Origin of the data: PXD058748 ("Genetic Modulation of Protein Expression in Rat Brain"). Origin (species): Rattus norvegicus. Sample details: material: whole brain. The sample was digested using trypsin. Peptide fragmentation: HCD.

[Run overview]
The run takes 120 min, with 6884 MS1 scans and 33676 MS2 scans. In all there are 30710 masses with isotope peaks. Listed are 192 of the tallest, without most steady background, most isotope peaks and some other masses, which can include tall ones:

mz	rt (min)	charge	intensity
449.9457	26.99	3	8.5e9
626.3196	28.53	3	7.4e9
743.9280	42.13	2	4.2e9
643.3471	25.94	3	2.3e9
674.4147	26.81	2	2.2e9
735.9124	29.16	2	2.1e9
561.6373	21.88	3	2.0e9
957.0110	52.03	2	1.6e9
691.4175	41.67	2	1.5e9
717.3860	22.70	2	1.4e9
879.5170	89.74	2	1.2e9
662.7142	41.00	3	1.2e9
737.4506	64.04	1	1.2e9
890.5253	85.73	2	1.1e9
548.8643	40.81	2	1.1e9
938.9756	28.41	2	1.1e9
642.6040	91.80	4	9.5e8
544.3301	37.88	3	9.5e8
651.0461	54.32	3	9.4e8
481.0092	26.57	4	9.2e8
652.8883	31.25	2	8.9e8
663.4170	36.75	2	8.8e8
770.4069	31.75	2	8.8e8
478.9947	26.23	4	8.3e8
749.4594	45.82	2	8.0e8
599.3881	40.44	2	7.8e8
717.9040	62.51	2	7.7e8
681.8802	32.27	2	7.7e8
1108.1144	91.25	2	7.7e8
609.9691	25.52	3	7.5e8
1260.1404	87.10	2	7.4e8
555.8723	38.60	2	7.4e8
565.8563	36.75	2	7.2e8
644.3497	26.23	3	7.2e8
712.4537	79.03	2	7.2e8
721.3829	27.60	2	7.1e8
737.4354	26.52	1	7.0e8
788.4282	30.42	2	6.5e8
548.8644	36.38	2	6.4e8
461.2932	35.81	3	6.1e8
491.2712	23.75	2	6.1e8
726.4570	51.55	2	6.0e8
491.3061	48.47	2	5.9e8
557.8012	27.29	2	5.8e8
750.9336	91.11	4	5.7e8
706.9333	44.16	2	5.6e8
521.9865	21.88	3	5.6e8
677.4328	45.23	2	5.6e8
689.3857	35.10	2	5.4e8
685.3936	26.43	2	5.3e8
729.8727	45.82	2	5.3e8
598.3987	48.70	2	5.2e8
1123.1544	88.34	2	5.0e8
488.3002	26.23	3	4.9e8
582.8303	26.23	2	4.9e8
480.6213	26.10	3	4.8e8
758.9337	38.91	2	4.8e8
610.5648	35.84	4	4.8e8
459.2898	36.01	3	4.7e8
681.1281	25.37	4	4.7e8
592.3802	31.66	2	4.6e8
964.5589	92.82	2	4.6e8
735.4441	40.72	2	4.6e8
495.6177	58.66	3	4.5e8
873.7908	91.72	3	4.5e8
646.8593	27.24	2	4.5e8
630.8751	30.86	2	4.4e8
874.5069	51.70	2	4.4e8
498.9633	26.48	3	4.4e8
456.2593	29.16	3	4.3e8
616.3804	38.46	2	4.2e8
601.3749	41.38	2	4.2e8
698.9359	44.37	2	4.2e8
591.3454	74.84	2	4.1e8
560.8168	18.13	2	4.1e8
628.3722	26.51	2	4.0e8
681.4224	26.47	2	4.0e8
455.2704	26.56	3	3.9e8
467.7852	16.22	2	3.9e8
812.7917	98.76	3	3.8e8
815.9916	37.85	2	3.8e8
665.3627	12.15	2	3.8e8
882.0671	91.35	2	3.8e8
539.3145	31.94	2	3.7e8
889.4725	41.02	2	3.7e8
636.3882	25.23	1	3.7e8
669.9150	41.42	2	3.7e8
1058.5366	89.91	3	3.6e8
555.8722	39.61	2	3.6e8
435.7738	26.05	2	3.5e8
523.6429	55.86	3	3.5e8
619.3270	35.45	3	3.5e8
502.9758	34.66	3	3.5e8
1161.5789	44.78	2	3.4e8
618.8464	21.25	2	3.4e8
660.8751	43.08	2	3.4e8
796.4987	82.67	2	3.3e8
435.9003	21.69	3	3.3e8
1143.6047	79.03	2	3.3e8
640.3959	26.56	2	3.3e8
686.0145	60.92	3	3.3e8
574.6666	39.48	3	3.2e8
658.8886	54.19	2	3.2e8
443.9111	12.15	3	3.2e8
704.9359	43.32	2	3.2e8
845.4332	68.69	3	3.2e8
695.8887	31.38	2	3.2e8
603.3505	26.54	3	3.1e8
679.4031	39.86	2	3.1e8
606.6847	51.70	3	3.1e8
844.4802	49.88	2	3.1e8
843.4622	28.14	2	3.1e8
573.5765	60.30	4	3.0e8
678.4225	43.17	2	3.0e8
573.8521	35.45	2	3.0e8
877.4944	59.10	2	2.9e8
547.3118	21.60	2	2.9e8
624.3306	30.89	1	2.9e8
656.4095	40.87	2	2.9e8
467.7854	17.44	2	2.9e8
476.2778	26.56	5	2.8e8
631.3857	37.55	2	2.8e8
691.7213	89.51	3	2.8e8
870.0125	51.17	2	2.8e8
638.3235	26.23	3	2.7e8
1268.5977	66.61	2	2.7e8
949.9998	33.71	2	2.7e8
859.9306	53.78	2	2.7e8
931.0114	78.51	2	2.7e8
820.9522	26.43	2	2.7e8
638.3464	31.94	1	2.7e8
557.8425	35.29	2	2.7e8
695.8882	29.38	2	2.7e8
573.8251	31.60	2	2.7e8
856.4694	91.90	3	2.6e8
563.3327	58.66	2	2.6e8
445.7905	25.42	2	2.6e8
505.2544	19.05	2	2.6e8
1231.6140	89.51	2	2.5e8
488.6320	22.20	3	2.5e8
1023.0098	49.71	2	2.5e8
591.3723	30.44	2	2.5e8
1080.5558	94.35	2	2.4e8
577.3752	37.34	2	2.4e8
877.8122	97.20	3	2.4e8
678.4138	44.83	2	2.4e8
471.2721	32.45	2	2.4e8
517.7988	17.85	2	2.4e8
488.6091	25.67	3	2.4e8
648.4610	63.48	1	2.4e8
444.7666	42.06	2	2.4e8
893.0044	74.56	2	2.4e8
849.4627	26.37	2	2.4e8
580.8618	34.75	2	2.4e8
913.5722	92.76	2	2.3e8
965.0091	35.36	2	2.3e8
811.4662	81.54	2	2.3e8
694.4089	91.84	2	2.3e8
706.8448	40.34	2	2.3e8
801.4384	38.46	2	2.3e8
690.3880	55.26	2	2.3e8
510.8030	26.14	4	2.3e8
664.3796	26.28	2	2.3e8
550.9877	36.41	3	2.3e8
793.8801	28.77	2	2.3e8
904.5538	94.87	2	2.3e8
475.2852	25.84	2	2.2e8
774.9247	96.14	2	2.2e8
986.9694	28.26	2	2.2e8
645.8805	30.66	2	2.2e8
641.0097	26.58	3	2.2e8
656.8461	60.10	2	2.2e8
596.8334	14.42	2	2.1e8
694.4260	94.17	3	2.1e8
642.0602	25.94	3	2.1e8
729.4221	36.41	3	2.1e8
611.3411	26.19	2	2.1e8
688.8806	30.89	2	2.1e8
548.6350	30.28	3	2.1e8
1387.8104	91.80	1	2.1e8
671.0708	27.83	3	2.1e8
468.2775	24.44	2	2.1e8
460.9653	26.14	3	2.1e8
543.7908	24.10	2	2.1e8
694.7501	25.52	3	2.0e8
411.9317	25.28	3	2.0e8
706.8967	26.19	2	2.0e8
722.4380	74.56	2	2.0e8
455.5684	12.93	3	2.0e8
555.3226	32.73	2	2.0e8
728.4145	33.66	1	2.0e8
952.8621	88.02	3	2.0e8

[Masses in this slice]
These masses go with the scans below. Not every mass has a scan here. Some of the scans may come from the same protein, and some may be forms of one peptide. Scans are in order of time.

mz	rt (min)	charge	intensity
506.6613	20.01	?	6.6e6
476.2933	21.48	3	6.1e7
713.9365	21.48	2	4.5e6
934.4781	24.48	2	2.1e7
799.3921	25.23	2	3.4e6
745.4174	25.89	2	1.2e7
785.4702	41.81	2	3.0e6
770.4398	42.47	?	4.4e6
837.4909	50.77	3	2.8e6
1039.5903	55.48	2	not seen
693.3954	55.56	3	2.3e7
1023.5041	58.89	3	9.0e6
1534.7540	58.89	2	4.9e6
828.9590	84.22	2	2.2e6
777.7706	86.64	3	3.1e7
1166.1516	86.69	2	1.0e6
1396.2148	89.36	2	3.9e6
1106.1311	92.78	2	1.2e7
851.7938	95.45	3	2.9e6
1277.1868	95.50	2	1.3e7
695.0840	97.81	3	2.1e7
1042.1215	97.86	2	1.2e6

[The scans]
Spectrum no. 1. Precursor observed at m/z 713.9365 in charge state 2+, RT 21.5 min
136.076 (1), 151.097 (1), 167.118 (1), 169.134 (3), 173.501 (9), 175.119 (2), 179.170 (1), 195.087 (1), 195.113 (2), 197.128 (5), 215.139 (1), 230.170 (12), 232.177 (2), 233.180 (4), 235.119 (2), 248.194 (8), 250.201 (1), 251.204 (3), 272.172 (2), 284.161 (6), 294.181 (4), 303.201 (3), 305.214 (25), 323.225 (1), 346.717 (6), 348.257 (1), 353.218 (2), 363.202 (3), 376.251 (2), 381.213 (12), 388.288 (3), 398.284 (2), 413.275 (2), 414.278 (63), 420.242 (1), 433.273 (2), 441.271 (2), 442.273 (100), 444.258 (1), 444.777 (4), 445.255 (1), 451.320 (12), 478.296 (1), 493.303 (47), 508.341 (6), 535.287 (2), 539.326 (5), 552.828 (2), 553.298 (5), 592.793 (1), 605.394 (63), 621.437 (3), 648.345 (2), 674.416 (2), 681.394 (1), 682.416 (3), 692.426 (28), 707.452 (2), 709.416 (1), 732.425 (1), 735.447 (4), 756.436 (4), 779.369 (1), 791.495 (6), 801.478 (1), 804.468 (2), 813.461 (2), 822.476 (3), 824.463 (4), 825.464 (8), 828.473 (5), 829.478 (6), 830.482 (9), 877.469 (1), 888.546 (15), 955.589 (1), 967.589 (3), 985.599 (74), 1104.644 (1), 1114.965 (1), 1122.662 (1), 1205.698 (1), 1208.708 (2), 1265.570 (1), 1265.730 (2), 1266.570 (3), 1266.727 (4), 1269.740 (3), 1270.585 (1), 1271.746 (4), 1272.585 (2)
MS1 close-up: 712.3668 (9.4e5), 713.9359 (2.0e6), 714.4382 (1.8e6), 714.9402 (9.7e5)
Peaks accounted for:
- y1, 451.320
- y2, 508.341
- y3, 605.394
- y4, 692.426
- y4^2+, 346.717
- y5, 791.495
- y6, 888.546
- y6^2+, 444.777
- y7, 985.599
- y7^2+, 493.303
- b1, 442.273
- b2, 539.326
- b4, 735.447
- b5, 822.476
- y4-H2O, 674.416
- y7-H2O, 967.589
- b5-H2O, 804.468
- a1, 414.278
- a4, 707.452
- PP-CO internal, 167.118
- PV-CO internal, 169.134
- PP internal, 195.113
- PV internal, 197.128
- PVS internal, 284.161
- PPV internal, 294.181
- PPVS internal, 381.213
- PPVSPG internal, 535.287
- whole tag, 305.214
Leading candidate: (+304.21)-HPPVSPGK(+304.21)
Probability: 99%
From: Ankyrin 2 (Ank2, A0A0G2KAS9)

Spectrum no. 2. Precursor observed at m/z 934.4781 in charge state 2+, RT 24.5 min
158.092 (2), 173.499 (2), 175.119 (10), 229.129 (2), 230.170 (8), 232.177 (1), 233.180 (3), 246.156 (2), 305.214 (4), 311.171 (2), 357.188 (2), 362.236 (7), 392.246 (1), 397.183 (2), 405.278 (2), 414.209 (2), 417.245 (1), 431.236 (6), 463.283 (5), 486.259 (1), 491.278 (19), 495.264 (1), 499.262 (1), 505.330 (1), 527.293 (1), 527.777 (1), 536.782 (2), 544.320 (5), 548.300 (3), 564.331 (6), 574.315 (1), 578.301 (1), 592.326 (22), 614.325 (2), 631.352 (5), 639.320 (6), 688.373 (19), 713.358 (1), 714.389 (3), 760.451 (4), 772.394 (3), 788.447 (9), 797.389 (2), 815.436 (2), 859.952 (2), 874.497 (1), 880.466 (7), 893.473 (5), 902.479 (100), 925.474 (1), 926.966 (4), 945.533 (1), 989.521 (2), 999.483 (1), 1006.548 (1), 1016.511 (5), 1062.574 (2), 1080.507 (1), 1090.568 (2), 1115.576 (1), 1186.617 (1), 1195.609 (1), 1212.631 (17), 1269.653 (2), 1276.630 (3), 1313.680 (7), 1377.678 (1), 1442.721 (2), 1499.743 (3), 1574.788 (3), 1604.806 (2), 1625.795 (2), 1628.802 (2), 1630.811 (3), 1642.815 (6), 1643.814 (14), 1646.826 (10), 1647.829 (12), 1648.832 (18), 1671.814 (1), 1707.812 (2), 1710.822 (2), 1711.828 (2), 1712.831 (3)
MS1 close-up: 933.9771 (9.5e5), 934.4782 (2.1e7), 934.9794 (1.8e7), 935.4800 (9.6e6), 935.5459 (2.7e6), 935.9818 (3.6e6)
Peaks accounted for:
- y1, 175.119
- y2, 246.156
- y4, 431.236
- y5, 544.320
- y6, 631.352
- y10, 1080.507
- y12, 1276.630
- y13, 1377.678
- b1, 362.236
- b2, 491.278
- b3, 592.326
- b5, 788.447
- b7, 989.521
- b8, 1090.568
- y1-NH3, 158.092
- y2-NH3, 229.129
- y3-NH3, 357.188
- y4-NH3, 414.209
- y5-NH3, 527.293
- y6-NH3, 614.325
- y7-CH4SO, 714.389
- y8-CH4SO, 815.436
- y10-CH4SO, 1016.511
- y11-CH4SO, 1115.576
- y12-CH4SO, 1212.631
- y13-CH4SO, 1313.680
- y14-CH4SO, 1442.721
- b3-H2O, 574.315
- a2, 463.283
- a3, 564.331
- a5, 760.451
- a8, 1062.574
- p-CH4SO^2+, 902.479
- p-H2O^2+, 925.474
- PVN internal, 311.171
- whole tag, 305.214
Leading candidate: (+304.21)-GETPVNSTM(+15.99)SIGQAR
Probability: 99%
From: Guanine nucleotide-binding protein subunit gamma (Gng3, A6HZV1)

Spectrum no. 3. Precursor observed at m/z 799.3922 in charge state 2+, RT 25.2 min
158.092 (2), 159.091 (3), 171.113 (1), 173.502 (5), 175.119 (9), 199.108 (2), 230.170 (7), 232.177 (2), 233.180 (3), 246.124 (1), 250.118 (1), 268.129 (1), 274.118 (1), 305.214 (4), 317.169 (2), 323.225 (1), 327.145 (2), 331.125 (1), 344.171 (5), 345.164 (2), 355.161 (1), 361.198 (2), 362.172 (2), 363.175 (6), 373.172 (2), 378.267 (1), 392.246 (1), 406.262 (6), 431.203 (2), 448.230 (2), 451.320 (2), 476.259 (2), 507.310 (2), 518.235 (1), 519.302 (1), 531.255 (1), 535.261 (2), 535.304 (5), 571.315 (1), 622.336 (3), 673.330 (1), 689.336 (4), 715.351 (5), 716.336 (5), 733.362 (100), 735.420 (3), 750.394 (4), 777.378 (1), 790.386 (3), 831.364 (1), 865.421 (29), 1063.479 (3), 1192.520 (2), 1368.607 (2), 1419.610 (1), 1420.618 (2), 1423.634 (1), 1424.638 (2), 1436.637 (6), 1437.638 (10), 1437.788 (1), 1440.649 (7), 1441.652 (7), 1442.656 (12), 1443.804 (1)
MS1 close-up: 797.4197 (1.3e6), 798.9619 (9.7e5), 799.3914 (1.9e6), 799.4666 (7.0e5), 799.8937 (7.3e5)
Peaks accounted for:
- y1, 175.119
- y2, 361.198
- y3, 448.230
- y4, 535.261
- y6, 733.362
- y9, 1063.479
- y10, 1192.520
- b1, 406.262
- b2, 535.304
- b3, 622.336
- b4, 750.394
- b5, 865.421
- y1-NH3, 158.092
- y2-NH3, 344.171
- y3-NH3, 431.203
- y4-NH3, 518.235
- y6-H2O, 715.351
- y6-NH3, 716.336
- y7-NH3, 831.364
- a1, 378.267
- a2, 507.310
- p-H2O^2+, 790.386
- PT-CO internal, 171.113
- PT internal, 199.108
- SW-CO internal, 246.124
- SW internal, 274.118
- SQD internal, 331.125
- PTSS internal, 373.172
- W immonium, 159.091
- whole tag, 305.214
Leading candidate: (+304.21)-TESQDPTSSWR
Probability: 99%
From: Bridge-like lipid transfer protein family member 1 (Bltp1, F1LVK0)

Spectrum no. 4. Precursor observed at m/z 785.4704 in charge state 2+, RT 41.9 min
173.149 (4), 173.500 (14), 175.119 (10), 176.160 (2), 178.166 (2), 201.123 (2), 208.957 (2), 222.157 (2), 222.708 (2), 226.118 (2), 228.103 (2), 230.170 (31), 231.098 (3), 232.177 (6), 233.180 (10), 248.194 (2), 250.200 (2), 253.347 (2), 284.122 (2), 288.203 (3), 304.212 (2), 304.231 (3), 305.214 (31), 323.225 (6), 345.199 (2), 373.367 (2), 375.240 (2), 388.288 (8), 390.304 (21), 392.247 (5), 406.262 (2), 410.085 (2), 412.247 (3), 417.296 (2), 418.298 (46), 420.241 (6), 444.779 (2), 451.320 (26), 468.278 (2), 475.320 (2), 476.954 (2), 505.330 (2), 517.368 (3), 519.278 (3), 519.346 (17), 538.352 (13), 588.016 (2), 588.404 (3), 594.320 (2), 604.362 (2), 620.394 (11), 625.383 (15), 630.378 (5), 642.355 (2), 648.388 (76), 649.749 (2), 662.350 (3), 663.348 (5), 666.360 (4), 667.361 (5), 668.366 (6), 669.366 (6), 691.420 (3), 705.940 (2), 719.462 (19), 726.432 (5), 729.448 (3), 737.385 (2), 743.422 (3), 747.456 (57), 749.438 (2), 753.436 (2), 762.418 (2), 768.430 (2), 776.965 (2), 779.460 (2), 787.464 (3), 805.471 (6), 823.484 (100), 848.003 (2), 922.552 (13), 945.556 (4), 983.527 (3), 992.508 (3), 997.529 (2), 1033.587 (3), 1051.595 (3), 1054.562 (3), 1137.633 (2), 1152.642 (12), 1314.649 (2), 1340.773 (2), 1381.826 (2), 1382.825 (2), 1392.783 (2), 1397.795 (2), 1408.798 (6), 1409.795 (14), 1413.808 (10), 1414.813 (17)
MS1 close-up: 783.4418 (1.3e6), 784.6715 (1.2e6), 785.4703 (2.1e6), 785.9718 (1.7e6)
Peaks accounted for:
- y1, 451.320
- y2, 538.352
- y3, 625.383
- y4, 726.432
- y5, 823.484
- y5^2+, 412.247
- y6, 922.552
- y7, 1051.595
- y8, 1152.642
- b1, 418.298
- b2, 519.346
- b3, 648.388
- b4, 747.456
- b6, 945.556
- y5-H2O, 805.471
- y7-H2O, 1033.587
- b3-H2O, 630.378
- b4-H2O, 729.448
- a1, 390.304
- a3, 620.394
- a4, 719.462
- p-NH3^2+, 776.965
- TE internal, 231.098
- whole tag, 305.214
Leading candidate: (+304.21)-LTEVPTSSK(+304.21)
Probability: 99%
From: Calmin (Clmn, A0A8I5ZQ75)

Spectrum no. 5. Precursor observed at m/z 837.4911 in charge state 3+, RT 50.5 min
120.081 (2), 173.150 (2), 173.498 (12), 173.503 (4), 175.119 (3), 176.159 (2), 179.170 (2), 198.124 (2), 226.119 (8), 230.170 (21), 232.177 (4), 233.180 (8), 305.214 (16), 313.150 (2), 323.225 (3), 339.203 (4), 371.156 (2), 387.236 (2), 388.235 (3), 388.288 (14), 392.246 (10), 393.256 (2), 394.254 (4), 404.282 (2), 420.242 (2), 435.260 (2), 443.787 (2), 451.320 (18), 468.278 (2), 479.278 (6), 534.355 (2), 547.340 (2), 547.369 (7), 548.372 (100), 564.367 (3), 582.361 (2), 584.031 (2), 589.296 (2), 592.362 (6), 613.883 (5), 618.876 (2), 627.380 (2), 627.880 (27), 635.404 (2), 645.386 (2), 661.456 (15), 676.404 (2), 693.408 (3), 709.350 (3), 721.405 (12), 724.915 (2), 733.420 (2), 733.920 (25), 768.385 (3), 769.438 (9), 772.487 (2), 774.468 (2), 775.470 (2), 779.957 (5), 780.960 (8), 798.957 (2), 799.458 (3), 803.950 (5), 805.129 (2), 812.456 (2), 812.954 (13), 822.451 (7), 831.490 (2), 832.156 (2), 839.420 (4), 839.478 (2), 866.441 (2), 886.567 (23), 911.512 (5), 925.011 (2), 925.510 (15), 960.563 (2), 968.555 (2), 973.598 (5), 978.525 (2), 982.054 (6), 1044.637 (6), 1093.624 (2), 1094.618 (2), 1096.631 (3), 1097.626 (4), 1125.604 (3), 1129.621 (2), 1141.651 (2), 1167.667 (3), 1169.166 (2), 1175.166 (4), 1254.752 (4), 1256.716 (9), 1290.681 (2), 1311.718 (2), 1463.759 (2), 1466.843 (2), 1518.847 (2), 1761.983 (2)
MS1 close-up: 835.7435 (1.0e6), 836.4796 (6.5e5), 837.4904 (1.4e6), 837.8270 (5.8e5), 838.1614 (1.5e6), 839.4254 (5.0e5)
Peaks accounted for:
- y1, 451.320
- y2, 548.372
- y3, 661.456
- y5, 886.567
- y5^2+, 443.787
- y6, 973.598
- y7, 1044.637
- y9, 1256.716
- b1, 392.246
- b2, 479.278
- b3, 592.362
- b4, 721.405
- b5, 822.451
- b6, 1254.752
- b6^2+, 627.880
- b7^2+, 676.404
- b8, 1466.843
- b8^2+, 733.920
- b9^2+, 769.438
- b10^2+, 812.954
- b12^2+, 925.510
- b13^2+, 982.054
- y4-NH3, 772.487
- y8-H2O, 1141.651
- b6-H2O^2+, 618.876
- b8-H2O^2+, 724.915
- b10-H2O^2+, 803.950
- a3, 564.367
- a4, 693.408
- p-H2O^3+, 831.490
- PQ-CO internal, 198.124
- PQ internal, 226.119
- SPQ internal, 313.150
- PQL internal, 339.203
- PDAS internal, 371.156
- TK(+304.21) internal, 534.355
- K(+304.21)PD internal, 645.386
- whole tag, 305.214
Leading candidate: (+304.21)-SSIETK(+304.21)PDASPQLPK(+304.21)
Probability: 99%
From: GRAM domain containing 1B (Gramd1b, A0ABK0LIC7)

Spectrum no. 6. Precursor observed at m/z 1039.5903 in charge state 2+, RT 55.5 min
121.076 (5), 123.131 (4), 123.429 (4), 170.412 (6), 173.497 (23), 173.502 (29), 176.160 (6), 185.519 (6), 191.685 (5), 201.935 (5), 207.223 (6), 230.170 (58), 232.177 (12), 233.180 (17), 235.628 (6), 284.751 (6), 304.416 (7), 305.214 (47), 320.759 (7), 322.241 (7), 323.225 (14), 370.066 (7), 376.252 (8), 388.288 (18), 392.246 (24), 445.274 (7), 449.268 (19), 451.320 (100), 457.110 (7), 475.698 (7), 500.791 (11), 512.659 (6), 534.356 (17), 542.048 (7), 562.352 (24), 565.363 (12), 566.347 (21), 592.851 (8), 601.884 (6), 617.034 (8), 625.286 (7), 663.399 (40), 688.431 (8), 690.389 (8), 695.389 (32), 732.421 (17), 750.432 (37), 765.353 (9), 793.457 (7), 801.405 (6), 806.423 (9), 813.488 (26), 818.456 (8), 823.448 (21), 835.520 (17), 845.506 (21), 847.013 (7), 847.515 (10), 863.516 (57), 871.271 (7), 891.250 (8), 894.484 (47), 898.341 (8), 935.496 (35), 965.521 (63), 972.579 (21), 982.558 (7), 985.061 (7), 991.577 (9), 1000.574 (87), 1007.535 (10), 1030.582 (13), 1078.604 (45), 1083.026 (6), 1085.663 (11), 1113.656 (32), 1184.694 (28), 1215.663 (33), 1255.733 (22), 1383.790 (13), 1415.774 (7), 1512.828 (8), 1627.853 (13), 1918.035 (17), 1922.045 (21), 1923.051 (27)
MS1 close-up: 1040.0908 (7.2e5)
Peaks accounted for:
- y1, 451.320
- y2, 566.347
- y3, 695.389
- y4, 823.448
- y5, 894.484
- y6, 965.521
- y7, 1078.604
- y8, 1215.663
- y10, 1415.774
- b1, 392.246
- b2, 449.268
- b3, 562.352
- b4, 663.399
- b5, 750.432
- b6, 863.516
- b7, 1000.574
- b7^2+, 500.791
- b8, 1113.656
- b9, 1184.694
- b9^2+, 592.851
- b10, 1255.733
- b11, 1383.790
- b12, 1512.828
- b13, 1627.853
- y4-NH3, 806.423
- b5-H2O, 732.421
- b6-H2O, 845.506
- b7-H2O, 982.558
- a3, 534.356
- a6, 835.520
- a7, 972.579
- a8, 1085.663
- p-H2O^2+, 1030.582
- whole tag, 305.214
Leading candidate: (+304.21)-SGLTSLHLAAQEDK(+304.21)
Probability: 99%
From: Ankyrin 2 (Ank2, A0A0G2KAS9)

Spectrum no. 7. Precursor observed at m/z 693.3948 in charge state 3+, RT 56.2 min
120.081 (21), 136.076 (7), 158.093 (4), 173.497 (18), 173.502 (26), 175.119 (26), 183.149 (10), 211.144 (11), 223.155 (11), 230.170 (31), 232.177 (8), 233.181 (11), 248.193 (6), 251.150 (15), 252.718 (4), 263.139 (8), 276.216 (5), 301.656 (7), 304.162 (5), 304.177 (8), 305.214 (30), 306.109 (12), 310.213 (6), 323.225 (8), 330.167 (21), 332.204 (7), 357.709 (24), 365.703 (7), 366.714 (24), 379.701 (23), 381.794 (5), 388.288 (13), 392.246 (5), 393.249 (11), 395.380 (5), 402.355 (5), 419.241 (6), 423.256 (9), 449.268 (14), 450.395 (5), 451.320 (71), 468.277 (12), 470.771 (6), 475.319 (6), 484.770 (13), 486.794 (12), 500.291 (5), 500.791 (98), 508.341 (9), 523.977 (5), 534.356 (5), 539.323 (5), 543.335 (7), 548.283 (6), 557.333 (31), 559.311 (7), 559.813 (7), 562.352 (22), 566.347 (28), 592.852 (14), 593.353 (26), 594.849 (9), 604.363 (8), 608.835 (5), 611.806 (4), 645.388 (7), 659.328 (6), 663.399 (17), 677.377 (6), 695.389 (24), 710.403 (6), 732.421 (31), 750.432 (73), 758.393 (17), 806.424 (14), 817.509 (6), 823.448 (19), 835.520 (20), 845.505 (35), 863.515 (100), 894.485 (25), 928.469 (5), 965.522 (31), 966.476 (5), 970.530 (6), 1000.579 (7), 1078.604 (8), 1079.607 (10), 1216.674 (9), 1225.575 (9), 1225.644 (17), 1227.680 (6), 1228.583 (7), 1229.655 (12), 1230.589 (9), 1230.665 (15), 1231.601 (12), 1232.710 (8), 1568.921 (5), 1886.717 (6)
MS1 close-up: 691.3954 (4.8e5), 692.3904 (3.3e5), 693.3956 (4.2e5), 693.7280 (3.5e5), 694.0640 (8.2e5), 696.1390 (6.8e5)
Same neutral mass as scan 6, at another charge. Recurring here: scan 6's b9^2+, y1, y2, y3, y4, y5, y6 and y7.
Peaks accounted for:
- y1, 451.320
- y2, 566.347
- y3, 695.389
- y4, 823.448
- y5, 894.485
- y6, 965.522
- y7, 1078.604
- b1, 392.246
- b2, 449.268
- b3, 562.352
- b4, 663.399
- b5, 750.432
- b6, 863.515
- b7, 1000.579
- b7^2+, 500.791
- b8^2+, 557.333
- b9^2+, 592.852
- y3-H2O, 677.377
- y4-NH3, 806.424
- b4-H2O, 645.388
- b5-H2O, 732.421
- b6-H2O, 845.505
- a3, 534.356
- a6, 835.520
- LH-CO internal, 223.155
- LH internal, 251.150
- whole tag, 305.214
- y7 iso1, 1079.607
Leading candidate: (+304.21)-SGLTSLHLAAQEDK(+304.21)
Probability: 99%
From: Ankyrin 2 (Ank2, A0A0G2KAS9)

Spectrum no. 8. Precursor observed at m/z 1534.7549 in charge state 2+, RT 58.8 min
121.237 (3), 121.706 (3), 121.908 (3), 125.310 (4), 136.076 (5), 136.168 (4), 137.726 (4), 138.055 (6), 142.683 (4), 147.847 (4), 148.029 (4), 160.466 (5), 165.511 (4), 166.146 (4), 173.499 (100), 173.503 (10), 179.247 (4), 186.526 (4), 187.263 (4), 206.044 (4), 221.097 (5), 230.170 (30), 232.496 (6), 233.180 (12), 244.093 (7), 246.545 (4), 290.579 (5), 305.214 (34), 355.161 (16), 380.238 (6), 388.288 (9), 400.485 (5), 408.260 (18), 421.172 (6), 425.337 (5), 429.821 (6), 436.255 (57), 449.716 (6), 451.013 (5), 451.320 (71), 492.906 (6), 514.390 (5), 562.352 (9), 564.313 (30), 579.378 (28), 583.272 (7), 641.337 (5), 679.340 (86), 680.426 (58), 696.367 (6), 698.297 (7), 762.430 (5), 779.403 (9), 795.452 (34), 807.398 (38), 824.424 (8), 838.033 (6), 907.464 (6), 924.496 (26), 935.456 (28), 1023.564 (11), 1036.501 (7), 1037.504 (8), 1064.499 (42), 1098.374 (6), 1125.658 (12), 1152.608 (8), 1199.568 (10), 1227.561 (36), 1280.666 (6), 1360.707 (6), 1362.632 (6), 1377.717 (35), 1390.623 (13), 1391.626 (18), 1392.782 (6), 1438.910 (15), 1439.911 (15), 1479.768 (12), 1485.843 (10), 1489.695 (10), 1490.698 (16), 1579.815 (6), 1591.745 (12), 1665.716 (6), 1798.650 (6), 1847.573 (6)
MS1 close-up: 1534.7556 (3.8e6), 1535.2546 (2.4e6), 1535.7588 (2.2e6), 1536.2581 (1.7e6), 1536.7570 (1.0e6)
Peaks accounted for:
- y1, 451.320
- y2, 579.378
- y3, 680.426
- y4, 795.452
- y5, 924.496
- y6, 1023.564
- y7, 1152.608
- y9, 1280.666
- y10, 1377.717
- y12, 1579.815
- b1, 436.255
- b2, 564.313
- b3, 679.340
- b4, 807.398
- b5, 935.456
- b6, 1064.499
- b7, 1227.561
- b8, 1390.623
- b9, 1489.695
- y2-NH3, 562.352
- y5-NH3, 907.464
- a1, 408.260
- a4, 779.403
- a6, 1036.501
- a7, 1199.568
- a8, 1362.632
- QD internal, 244.093
- PGAE internal, 355.161
- QEY internal, 421.172
- PGAEVE internal, 583.272
- Y immonium, 136.076
- whole tag, 305.214
- a6 iso1, 1037.504
- b8 iso1, 1391.626
- b9 iso1, 1490.698
Leading candidate: (+304.21)-MQDQQEYYVTTPGAEVEDTQK(+304.21)
Probability: 99%
From: Ankyrin 2 (Ank2, A0A0G2KAS9)

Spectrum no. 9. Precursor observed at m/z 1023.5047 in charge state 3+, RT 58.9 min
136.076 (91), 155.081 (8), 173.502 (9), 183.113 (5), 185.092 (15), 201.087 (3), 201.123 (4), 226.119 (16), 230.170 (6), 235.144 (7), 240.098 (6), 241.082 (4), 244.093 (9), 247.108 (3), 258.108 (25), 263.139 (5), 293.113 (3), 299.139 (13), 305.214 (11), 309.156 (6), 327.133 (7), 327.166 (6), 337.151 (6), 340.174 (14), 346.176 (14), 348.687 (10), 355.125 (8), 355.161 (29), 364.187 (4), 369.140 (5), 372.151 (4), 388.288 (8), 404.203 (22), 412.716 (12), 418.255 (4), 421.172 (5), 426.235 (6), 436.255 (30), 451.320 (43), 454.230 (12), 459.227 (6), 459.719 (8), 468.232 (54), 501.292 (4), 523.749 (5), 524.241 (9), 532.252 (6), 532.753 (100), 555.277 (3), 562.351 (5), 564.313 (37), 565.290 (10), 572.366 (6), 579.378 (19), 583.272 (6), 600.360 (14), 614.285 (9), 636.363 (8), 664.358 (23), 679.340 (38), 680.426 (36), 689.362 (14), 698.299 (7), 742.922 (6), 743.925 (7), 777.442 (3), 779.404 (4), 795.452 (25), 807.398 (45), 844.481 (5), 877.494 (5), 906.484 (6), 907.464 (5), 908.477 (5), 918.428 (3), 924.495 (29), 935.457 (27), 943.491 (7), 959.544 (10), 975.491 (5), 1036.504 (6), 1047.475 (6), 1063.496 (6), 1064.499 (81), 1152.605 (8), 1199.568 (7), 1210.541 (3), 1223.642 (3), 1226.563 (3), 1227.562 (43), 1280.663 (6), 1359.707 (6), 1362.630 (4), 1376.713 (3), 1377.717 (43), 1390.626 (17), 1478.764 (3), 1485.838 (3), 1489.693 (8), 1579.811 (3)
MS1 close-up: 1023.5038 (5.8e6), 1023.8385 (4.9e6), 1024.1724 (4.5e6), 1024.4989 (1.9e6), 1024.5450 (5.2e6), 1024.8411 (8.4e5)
The same neutral mass as scan 8, in a different charge state and at about the same time. The peaks in common include scan 8's y2, y3, y4, y5, y7, y9, y10 and y12.
Peaks accounted for:
- y1, 451.320
- y2, 579.378
- y3, 680.426
- y4, 795.452
- y5, 924.495
- y7, 1152.605
- y8, 1223.642
- y9, 1280.663
- y10, 1377.717
- y10^2+, 689.362
- y11, 1478.764
- y12, 1579.811
- b1, 436.255
- b2, 564.313
- b3, 679.340
- b4, 807.398
- b5, 935.457
- b6, 1064.499
- b7, 1227.562
- b8, 1390.626
- b9, 1489.693
- y2-NH3, 562.351
- y4-H2O, 777.442
- y5-H2O, 906.484
- y5-NH3, 907.464
- y10-H2O, 1359.707
- b5-NH3, 918.428
- b6-NH3, 1047.475
- b7-NH3, 1210.541
- a4, 779.404
- a6, 1036.504
- a7, 1199.568
- a8, 1362.630
- PG internal, 155.081
- VT-H2O internal, 183.113
- AE internal, 201.087
- VT internal, 201.123
- PGA internal, 226.119
- YV-CO internal, 235.144
- QE-H2O internal, 240.098
- QD internal, 244.093
- QE internal, 258.108
- YV internal, 263.139
- EY internal, 293.113
- YY-CO internal, 299.139
- YY internal, 327.133
- TPGA internal, 327.166
- YVT-H2O internal, 346.176
- PGAE internal, 355.161
- YVT internal, 364.187
- QDQ internal, 372.151
- QEY internal, 421.172
- PGAEV internal, 454.230
- PGAEVE internal, 583.272
- Y immonium, 136.076
- whole tag, 305.214
Leading candidate: (+304.21)-MQDQQEYYVTTPGAEVEDTQK(+304.21)
Probability: 99%
From: Ankyrin 2 (Ank2, A0A0G2KAS9)

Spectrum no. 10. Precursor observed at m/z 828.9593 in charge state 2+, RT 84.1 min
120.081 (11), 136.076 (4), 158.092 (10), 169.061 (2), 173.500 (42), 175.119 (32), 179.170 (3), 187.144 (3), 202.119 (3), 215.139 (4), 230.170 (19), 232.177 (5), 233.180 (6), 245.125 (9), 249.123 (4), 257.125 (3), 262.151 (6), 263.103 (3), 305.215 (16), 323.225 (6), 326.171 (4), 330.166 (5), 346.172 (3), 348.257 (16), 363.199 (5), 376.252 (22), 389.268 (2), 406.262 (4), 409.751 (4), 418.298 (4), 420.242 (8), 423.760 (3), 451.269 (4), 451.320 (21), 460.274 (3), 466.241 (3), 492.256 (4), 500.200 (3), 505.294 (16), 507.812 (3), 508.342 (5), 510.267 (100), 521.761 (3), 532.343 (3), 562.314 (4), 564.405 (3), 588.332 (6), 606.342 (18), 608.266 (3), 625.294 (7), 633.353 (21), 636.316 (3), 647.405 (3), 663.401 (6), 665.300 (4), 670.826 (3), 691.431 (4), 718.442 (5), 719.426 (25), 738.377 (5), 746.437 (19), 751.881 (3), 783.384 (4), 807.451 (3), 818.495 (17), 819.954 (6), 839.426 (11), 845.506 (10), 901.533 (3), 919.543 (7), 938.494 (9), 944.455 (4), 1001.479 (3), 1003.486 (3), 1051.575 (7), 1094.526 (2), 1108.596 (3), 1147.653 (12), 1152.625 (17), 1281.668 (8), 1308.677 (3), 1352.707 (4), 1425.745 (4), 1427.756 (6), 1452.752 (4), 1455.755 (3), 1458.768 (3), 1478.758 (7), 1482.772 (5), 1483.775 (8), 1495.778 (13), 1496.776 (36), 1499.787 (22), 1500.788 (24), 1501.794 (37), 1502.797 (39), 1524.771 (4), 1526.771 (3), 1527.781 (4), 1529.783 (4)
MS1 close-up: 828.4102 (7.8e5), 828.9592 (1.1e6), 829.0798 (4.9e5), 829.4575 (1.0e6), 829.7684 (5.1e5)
Peaks accounted for:
- y1, 175.119
- y2, 262.151
- y3, 363.199
- y4, 510.267
- y5, 625.294
- y6, 738.377
- y7, 839.426
- y8, 938.494
- y9, 1051.575
- y10, 1152.625
- y11, 1281.668
- b1, 376.252
- b2, 505.294
- b3, 606.342
- b4, 719.426
- b5, 818.495
- b6, 919.543
- b8, 1147.653
- y1-NH3, 158.092
- y2-NH3, 245.125
- y3-NH3, 346.172
- y4-H2O, 492.256
- y5-NH3, 608.266
- b3-H2O, 588.332
- b6-H2O, 901.533
- a1, 348.257
- a4, 691.431
- p-H2O^2+, 819.954
- TL-CO internal, 187.144
- TL internal, 215.139
- FT internal, 249.123
- DF internal, 263.103
- TLD internal, 330.166
- F immonium, 120.081
- whole tag, 305.215
Leading candidate: (+304.21)-AETLVTLDFTSR
Probability: 99%
From: Lethal(2) giant larvae protein homolog 1 (Llgl1, Q8K4K5)

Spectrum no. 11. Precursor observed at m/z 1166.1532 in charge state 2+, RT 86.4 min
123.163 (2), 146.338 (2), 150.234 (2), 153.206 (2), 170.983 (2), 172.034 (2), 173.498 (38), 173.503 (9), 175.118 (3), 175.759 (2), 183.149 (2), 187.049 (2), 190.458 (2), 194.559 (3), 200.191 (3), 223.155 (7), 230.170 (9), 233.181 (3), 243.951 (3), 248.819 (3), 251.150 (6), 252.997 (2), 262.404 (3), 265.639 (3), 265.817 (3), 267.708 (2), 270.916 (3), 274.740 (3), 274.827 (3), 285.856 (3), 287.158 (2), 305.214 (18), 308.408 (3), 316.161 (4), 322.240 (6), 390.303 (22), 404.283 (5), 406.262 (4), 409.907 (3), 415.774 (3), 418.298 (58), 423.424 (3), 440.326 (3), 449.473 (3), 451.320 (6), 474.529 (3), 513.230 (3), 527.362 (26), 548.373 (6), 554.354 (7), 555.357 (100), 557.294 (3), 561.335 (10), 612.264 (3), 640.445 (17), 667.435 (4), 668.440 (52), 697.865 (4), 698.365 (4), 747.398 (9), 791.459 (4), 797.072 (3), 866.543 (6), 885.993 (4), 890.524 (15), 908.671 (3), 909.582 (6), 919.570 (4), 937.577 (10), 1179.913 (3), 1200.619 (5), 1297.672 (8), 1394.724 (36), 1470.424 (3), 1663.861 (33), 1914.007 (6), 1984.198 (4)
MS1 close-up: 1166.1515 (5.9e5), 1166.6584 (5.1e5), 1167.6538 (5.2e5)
Peaks accounted for:
- y1, 175.118
- y5, 561.335
- y7, 747.398
- y11, 1200.619
- y12, 1297.672
- y13, 1394.724
- y13^2+, 697.865
- y16, 1663.861
- y18, 1914.007
- b1, 418.298
- b2, 555.357
- b3, 668.440
- b5, 866.543
- b6, 937.577
- b14^2+, 885.993
- b6-H2O, 919.570
- a1, 390.303
- a2, 527.362
- a3, 640.445
- a6, 909.582
- HL-CO internal, 223.155
- HL internal, 251.150
- whole tag, 305.214
- y13^2+ iso1, 698.365
Leading candidate: (+304.21)-LHLPTAPPPLNEGESLVSR
Probability: 99%
From: Ankyrin 2 (Ank2, A0A0G2KAS9)

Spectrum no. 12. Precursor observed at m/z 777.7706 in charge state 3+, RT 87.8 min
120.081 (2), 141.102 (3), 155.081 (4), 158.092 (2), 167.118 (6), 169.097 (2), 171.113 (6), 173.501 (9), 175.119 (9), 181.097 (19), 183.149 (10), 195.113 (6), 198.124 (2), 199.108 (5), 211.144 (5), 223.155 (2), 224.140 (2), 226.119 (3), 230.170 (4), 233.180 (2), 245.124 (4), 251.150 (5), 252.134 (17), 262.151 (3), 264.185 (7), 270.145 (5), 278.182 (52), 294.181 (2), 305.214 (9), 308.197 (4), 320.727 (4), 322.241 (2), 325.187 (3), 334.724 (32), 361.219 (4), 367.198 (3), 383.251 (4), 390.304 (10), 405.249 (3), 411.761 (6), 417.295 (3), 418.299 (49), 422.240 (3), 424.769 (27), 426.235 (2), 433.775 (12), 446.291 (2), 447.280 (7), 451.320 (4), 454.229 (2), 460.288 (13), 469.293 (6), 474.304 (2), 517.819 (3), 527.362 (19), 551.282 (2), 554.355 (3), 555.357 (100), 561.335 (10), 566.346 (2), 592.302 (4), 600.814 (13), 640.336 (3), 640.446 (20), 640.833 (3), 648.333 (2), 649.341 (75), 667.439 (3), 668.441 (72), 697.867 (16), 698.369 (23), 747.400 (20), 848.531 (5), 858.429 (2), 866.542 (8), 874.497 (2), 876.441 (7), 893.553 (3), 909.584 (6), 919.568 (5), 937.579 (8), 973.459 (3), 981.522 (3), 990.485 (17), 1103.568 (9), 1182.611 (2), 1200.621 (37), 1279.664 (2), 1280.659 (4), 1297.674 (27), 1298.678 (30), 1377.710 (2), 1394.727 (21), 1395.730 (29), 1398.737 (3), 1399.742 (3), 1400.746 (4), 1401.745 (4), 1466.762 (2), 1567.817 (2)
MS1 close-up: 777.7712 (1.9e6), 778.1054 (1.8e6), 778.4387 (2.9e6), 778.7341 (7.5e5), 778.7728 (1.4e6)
The same neutral mass as scan 11, at another charge. Shared peaks include scan 11's b6, y1, y5, y7, y11, y12, y13 and y13^2+.
Peaks accounted for:
- y1, 175.119
- y2, 262.151
- y3, 361.219
- y4, 474.304
- y5, 561.335
- y7, 747.400
- y8, 876.441
- y9, 990.485
- y10, 1103.568
- y11, 1200.621
- y11^2+, 600.814
- y12, 1297.674
- y12^2+, 649.341
- y13, 1394.727
- y13^2+, 697.867
- b1, 418.299
- b2, 555.357
- b2^2+, 278.182
- b3, 668.441
- b3^2+, 334.724
- b4^2+, 383.251
- b5, 866.542
- b5^2+, 433.775
- b6, 937.579
- b6^2+, 469.293
- b7^2+, 517.819
- b8^2+, 566.346
- y1-NH3, 158.092
- y2-NH3, 245.124
- y8-H2O, 858.429
- y9-NH3, 973.459
- y11-H2O, 1182.611
- y11-NH3^2+, 592.302
- y12-H2O, 1279.664
- y12-NH3, 1280.659
- y12-H2O^2+, 640.336
- y12-NH3^2+, 640.833
- y13-NH3, 1377.710
- b5-H2O, 848.531
- b5-H2O^2+, 424.769
- b6-H2O, 919.568
- b6-H2O^2+, 460.288
- a1, 390.304
- a2, 527.362
- a3, 640.446
- a6, 909.584
- AP-CO internal, 141.102
- PP-CO internal, 167.118
- AP internal, 169.097
- PT-CO internal, 171.113
- PT-H2O internal, 181.097
- LP-CO internal, 183.149
- PP internal, 195.113
- PT internal, 199.108
- LP internal, 211.144
- HL-CO internal, 223.155
- HL internal, 251.150
- PTA-H2O internal, 252.134
- PTA internal, 270.145
- PPL internal, 308.197
- PLN internal, 325.187
- PTAP internal, 367.198
- PPPL internal, 405.249
- PPLN internal, 422.240
- PLNE internal, 454.229
- PPLNE internal, 551.282
- PPPLNE internal, 648.333
- whole tag, 305.214
- y13^2+ iso1, 698.369
- y12 iso1, 1298.678
- y13 iso1, 1395.730
Leading candidate: (+304.21)-LHLPTAPPPLNEGESLVSR
Probability: 99%
From: Ankyrin 2 (Ank2, A0A0G2KAS9)

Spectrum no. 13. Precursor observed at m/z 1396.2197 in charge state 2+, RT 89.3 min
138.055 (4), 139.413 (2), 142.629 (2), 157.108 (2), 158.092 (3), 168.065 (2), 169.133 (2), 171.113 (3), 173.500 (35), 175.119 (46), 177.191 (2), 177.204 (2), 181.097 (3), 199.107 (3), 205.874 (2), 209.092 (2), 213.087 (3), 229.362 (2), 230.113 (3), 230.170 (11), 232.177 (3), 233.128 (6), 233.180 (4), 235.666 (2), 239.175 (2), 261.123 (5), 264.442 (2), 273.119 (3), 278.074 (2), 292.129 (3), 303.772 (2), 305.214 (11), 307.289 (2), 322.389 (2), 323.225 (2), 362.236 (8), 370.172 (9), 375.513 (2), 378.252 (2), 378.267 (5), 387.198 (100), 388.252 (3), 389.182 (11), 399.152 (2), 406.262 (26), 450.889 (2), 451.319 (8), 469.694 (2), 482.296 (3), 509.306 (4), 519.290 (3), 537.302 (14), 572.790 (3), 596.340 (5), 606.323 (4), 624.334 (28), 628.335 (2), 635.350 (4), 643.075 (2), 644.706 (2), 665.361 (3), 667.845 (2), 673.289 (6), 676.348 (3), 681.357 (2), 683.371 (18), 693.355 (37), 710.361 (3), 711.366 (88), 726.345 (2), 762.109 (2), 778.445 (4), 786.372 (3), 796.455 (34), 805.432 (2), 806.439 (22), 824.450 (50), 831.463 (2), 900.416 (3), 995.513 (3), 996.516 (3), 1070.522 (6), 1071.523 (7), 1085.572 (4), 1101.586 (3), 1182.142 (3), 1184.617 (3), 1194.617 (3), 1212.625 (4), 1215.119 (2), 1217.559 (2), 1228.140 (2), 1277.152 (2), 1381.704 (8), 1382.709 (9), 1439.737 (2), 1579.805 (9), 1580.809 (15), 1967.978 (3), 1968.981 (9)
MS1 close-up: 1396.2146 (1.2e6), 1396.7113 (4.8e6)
Peaks accounted for:
- y1, 175.119
- y3, 387.198
- y6, 673.289
- y7, 786.372
- y8, 900.416
- y10, 1070.522
- y13, 1381.704
- y15, 1579.805
- y18, 1967.978
- b1, 406.262
- b2, 537.302
- b3, 624.334
- b4, 711.366
- b5, 824.450
- b8, 1212.625
- y1-H2O, 157.108
- y1-NH3, 158.092
- y2-NH3, 273.119
- y3-NH3, 370.172
- b2-H2O, 519.290
- b3-H2O, 606.323
- b4-H2O, 693.355
- b5-H2O, 806.439
- b8-H2O, 1194.617
- a1, 378.267
- a2, 509.306
- a3, 596.340
- a4, 683.371
- a5, 796.455
- LG internal, 171.113
- PT-H2O internal, 181.097
- PT internal, 199.107
- DP internal, 213.087
- PY-CO internal, 233.128
- PY internal, 261.123
- YQ internal, 292.129
- PYQ internal, 389.182
- PTLGL internal, 482.296
- whole tag, 305.214
- y10 iso1, 1071.523
- y13 iso1, 1382.709
- y15 iso1, 1580.809
Leading candidate: (+304.21)-TMSSIPYQPTPTLGLNLGNDPDR
Probability: 99%
From: Glutamate receptor ionotropic, delta-2 (Grid2, Q63226)

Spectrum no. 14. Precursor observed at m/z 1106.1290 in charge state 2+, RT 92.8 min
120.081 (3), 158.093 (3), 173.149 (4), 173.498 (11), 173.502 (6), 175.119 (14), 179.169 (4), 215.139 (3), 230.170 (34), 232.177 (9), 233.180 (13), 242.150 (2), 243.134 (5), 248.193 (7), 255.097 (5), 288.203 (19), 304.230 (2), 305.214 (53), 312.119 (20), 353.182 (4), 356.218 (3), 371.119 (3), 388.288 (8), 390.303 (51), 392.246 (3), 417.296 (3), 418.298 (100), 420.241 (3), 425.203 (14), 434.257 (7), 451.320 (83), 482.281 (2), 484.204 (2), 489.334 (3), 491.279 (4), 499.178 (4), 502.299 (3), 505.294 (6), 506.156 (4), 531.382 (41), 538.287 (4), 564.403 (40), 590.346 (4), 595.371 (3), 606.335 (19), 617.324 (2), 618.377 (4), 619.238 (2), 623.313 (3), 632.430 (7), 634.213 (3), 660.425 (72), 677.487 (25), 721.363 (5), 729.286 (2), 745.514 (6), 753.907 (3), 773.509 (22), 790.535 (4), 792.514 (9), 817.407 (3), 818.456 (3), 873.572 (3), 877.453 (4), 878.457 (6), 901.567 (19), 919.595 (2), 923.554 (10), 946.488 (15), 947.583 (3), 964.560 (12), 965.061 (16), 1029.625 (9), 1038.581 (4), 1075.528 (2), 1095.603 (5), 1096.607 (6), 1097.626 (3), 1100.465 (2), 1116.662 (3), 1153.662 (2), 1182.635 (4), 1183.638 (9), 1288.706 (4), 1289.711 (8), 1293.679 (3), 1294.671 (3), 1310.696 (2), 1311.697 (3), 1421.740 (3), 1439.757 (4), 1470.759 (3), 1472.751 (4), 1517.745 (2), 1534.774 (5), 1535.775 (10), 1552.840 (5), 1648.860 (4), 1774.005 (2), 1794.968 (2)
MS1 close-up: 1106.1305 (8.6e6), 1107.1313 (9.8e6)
Peaks accounted for:
- y1, 451.320
- y2, 564.403
- y3, 677.487
- y4, 792.514
- y5, 923.554
- y6, 1038.581
- y7, 1095.603
- y8, 1182.635
- y9, 1310.696
- b1, 418.298
- b2, 531.382
- b3, 660.425
- b4, 773.509
- b5, 901.567
- b6, 1029.625
- b7, 1116.662
- b9, 1288.706
- b11, 1534.774
- b11-NH3, 1517.745
- a1, 390.303
- a3, 632.430
- a4, 745.514
- a5, 873.572
- p-NH3^2+, 1097.626
- LE-CO internal, 215.139
- LQ internal, 242.150
- LE internal, 243.134
- LEL internal, 356.218
- whole tag, 305.214
- y9 iso1, 1311.697
Leading candidate: (+304.21)-ILELQQSGDMDILK(+304.21)
Probability: 99%
From: Glutamate receptor ionotropic, delta-2 (Grid2, Q63226)

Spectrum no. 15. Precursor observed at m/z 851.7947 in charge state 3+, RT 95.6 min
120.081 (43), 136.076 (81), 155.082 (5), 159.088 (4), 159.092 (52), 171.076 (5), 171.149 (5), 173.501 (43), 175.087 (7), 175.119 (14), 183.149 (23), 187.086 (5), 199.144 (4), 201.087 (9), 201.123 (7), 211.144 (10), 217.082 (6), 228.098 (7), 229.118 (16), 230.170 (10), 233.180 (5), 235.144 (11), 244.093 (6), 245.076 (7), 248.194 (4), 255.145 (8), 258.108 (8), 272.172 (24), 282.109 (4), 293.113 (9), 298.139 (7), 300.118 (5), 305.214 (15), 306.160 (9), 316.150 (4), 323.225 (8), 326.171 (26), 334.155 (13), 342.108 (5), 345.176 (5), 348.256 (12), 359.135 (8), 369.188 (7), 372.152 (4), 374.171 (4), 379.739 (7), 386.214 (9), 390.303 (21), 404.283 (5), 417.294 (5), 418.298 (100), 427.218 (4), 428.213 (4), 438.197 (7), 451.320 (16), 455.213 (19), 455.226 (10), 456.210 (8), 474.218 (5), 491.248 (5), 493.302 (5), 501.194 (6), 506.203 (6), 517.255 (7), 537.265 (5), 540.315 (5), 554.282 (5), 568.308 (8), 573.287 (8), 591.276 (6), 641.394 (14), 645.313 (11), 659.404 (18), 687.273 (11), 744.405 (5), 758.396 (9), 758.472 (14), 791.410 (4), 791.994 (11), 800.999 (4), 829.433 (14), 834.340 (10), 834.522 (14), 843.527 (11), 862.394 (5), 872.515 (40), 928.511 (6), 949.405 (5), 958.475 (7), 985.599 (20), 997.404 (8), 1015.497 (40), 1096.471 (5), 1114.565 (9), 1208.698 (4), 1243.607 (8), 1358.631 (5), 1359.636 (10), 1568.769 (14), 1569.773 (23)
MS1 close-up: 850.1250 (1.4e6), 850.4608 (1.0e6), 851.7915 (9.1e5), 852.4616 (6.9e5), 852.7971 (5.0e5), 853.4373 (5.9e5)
Peaks accounted for:
- y1, 175.119
- y2, 272.172
- y3, 386.214
- y4, 517.255
- y5, 645.313
- y6, 758.396
- y7, 829.433
- y8, 958.475
- y9, 1015.497
- y10, 1114.565
- y11, 1243.607
- y12, 1358.631
- y14, 1568.769
- b1, 418.298
- b4, 659.404
- b5, 758.472
- b6, 872.515
- b7, 985.599
- y2-NH3, 255.145
- y3-NH3, 369.188
- b4-H2O, 641.394
- a1, 390.303
- GEA internal, 258.108
- PLD internal, 326.171
- PLDE internal, 455.213
- PGSVN internal, 455.226
- PLDEV internal, 554.282
- PGSVNI internal, 568.308
- whole tag, 305.214
- y14 iso1, 1569.773
Leading candidate: (+304.21)-IPGSVNIPLDEVGEALQMNPR
Probability: 99%
From: Thiosulfate sulfurtransferase like domain containing 3 (Tstd3, A0ABK0LHM8)

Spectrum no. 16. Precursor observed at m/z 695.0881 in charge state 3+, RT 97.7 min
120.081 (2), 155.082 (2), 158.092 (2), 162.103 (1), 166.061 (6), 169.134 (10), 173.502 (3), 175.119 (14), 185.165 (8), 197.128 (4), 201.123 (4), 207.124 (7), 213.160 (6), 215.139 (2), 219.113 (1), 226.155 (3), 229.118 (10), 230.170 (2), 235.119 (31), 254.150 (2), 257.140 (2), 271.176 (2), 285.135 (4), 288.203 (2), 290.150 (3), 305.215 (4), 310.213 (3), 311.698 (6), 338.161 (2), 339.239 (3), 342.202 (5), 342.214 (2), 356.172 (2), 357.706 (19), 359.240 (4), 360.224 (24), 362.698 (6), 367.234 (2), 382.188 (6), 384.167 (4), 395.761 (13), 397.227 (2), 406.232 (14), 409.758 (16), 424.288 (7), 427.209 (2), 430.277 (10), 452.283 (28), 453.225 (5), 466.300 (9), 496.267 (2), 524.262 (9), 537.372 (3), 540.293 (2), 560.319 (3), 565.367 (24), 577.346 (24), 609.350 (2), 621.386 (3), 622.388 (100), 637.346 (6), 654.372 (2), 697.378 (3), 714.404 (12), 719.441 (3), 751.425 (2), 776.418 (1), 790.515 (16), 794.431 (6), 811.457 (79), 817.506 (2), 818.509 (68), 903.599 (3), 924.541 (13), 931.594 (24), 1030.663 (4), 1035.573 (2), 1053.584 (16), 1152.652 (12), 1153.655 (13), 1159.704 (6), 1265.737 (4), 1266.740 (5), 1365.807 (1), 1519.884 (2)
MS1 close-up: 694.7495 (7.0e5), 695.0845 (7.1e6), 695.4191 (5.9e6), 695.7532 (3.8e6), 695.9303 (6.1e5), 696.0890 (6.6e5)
Peaks accounted for:
- y1, 175.119
- y2, 288.203
- y3, 359.240
- y4, 430.277
- y5, 577.346
- y6, 714.404
- y6^2+, 357.706
- y7, 811.457
- y7^2+, 406.232
- y8, 924.541
- y9, 1053.584
- y10, 1152.652
- y11, 1265.737
- b1, 452.283
- b2, 565.367
- b3, 622.388
- b4, 719.441
- b5, 818.509
- b6, 931.594
- b7, 1030.663
- b8, 1159.704
- y1-NH3, 158.092
- y2-NH3, 271.176
- y3-NH3, 342.214
- y5-NH3, 560.319
- y6-NH3, 697.378
- y7-NH3, 794.431
- y9-H2O, 1035.573
- y14-NH3^2+, 751.425
- a1, 424.288
- a2, 537.372
- a5, 790.515
- a6, 903.599
- GP internal, 155.082
- PV-CO internal, 169.134
- VI-CO internal, 185.165
- PV internal, 197.128
- VE-CO internal, 201.123
- PH-CO internal, 207.124
- VI internal, 213.160
- FA internal, 219.113
- VE internal, 229.118
- PH internal, 235.119
- GPV internal, 254.150
- HF-CO internal, 257.140
- HF internal, 285.135
- FAA internal, 290.150
- PVI internal, 310.213
- IVE internal, 342.202
- HFA internal, 356.172
- LGPV internal, 367.234
- PHF internal, 382.188
- HFAA internal, 427.209
- PHFA internal, 453.225
- PHFAA internal, 524.262
- PHFAAL internal, 637.346
- F immonium, 120.081
- whole tag, 305.215
- y10 iso1, 1153.655
- y11 iso1, 1266.740
Leading candidate: (+304.21)-FLGPVIVEIPHFAALR
Probability: 90%
From: Ankyrin 2 (Ank2, A0A0G2KAS9)

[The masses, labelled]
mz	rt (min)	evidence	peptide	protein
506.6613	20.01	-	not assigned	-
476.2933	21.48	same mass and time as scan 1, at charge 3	(+304.21)-HPPVSPGK(+304.21)	Ank2
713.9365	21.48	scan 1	(+304.21)-HPPVSPGK(+304.21)	Ank2
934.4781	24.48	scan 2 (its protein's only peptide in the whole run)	(+304.21)-GETPVNSTM(+15.99)SIGQAR	Gng3 (rests on one peptide)
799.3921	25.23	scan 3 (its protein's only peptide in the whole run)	(+304.21)-TESQDPTSSWR	Bltp1 (rests on one peptide)
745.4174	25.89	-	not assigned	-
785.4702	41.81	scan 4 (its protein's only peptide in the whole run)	(+304.21)-LTEVPTSSK(+304.21)	Clmn (rests on one peptide)
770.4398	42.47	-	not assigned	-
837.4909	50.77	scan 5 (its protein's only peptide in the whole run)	(+304.21)-SSIETK(+304.21)PDASPQLPK(+304.21)	Gramd1b (rests on one peptide)
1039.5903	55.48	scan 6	(+304.21)-SGLTSLHLAAQEDK(+304.21)	Ank2
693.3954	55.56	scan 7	(+304.21)-SGLTSLHLAAQEDK(+304.21)	Ank2
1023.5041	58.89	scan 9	(+304.21)-MQDQQEYYVTTPGAEVEDTQK(+304.21)	Ank2
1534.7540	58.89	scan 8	(+304.21)-MQDQQEYYVTTPGAEVEDTQK(+304.21)	Ank2
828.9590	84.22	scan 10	(+304.21)-AETLVTLDFTSR	Llgl1
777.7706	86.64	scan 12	(+304.21)-LHLPTAPPPLNEGESLVSR	Ank2
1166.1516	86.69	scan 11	(+304.21)-LHLPTAPPPLNEGESLVSR	Ank2
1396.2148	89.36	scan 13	(+304.21)-TMSSIPYQPTPTLGLNLGNDPDR	Grid2
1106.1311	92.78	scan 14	(+304.21)-ILELQQSGDMDILK(+304.21)	Grid2
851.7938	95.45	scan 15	(+304.21)-IPGSVNIPLDEVGEALQMNPR	Tstd3
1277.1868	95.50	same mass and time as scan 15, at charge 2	(+304.21)-IPGSVNIPLDEVGEALQMNPR	Tstd3
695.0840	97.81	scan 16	(+304.21)-FLGPVIVEIPHFAALR	Ank2
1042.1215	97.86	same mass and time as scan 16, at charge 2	(+304.21)-FLGPVIVEIPHFAALR	Ank2

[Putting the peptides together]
- Scans 1, 6, 7, 8, 9, 11, 12 and 16: 5 peptides of Ankyrin 2 (Ank2, A0A0G2KAS9). These scans cover residues 709-722, 1059-1077, 1088-1103, 1933-1940 and 3762-3782 of its 4013 residues.
- Scans 13 and 14: 2 peptides of Glutamate receptor ionotropic, delta-2 (Grid2, Q63226). These scans cover residues 788-801 and 981-1003 of its 1007 residues.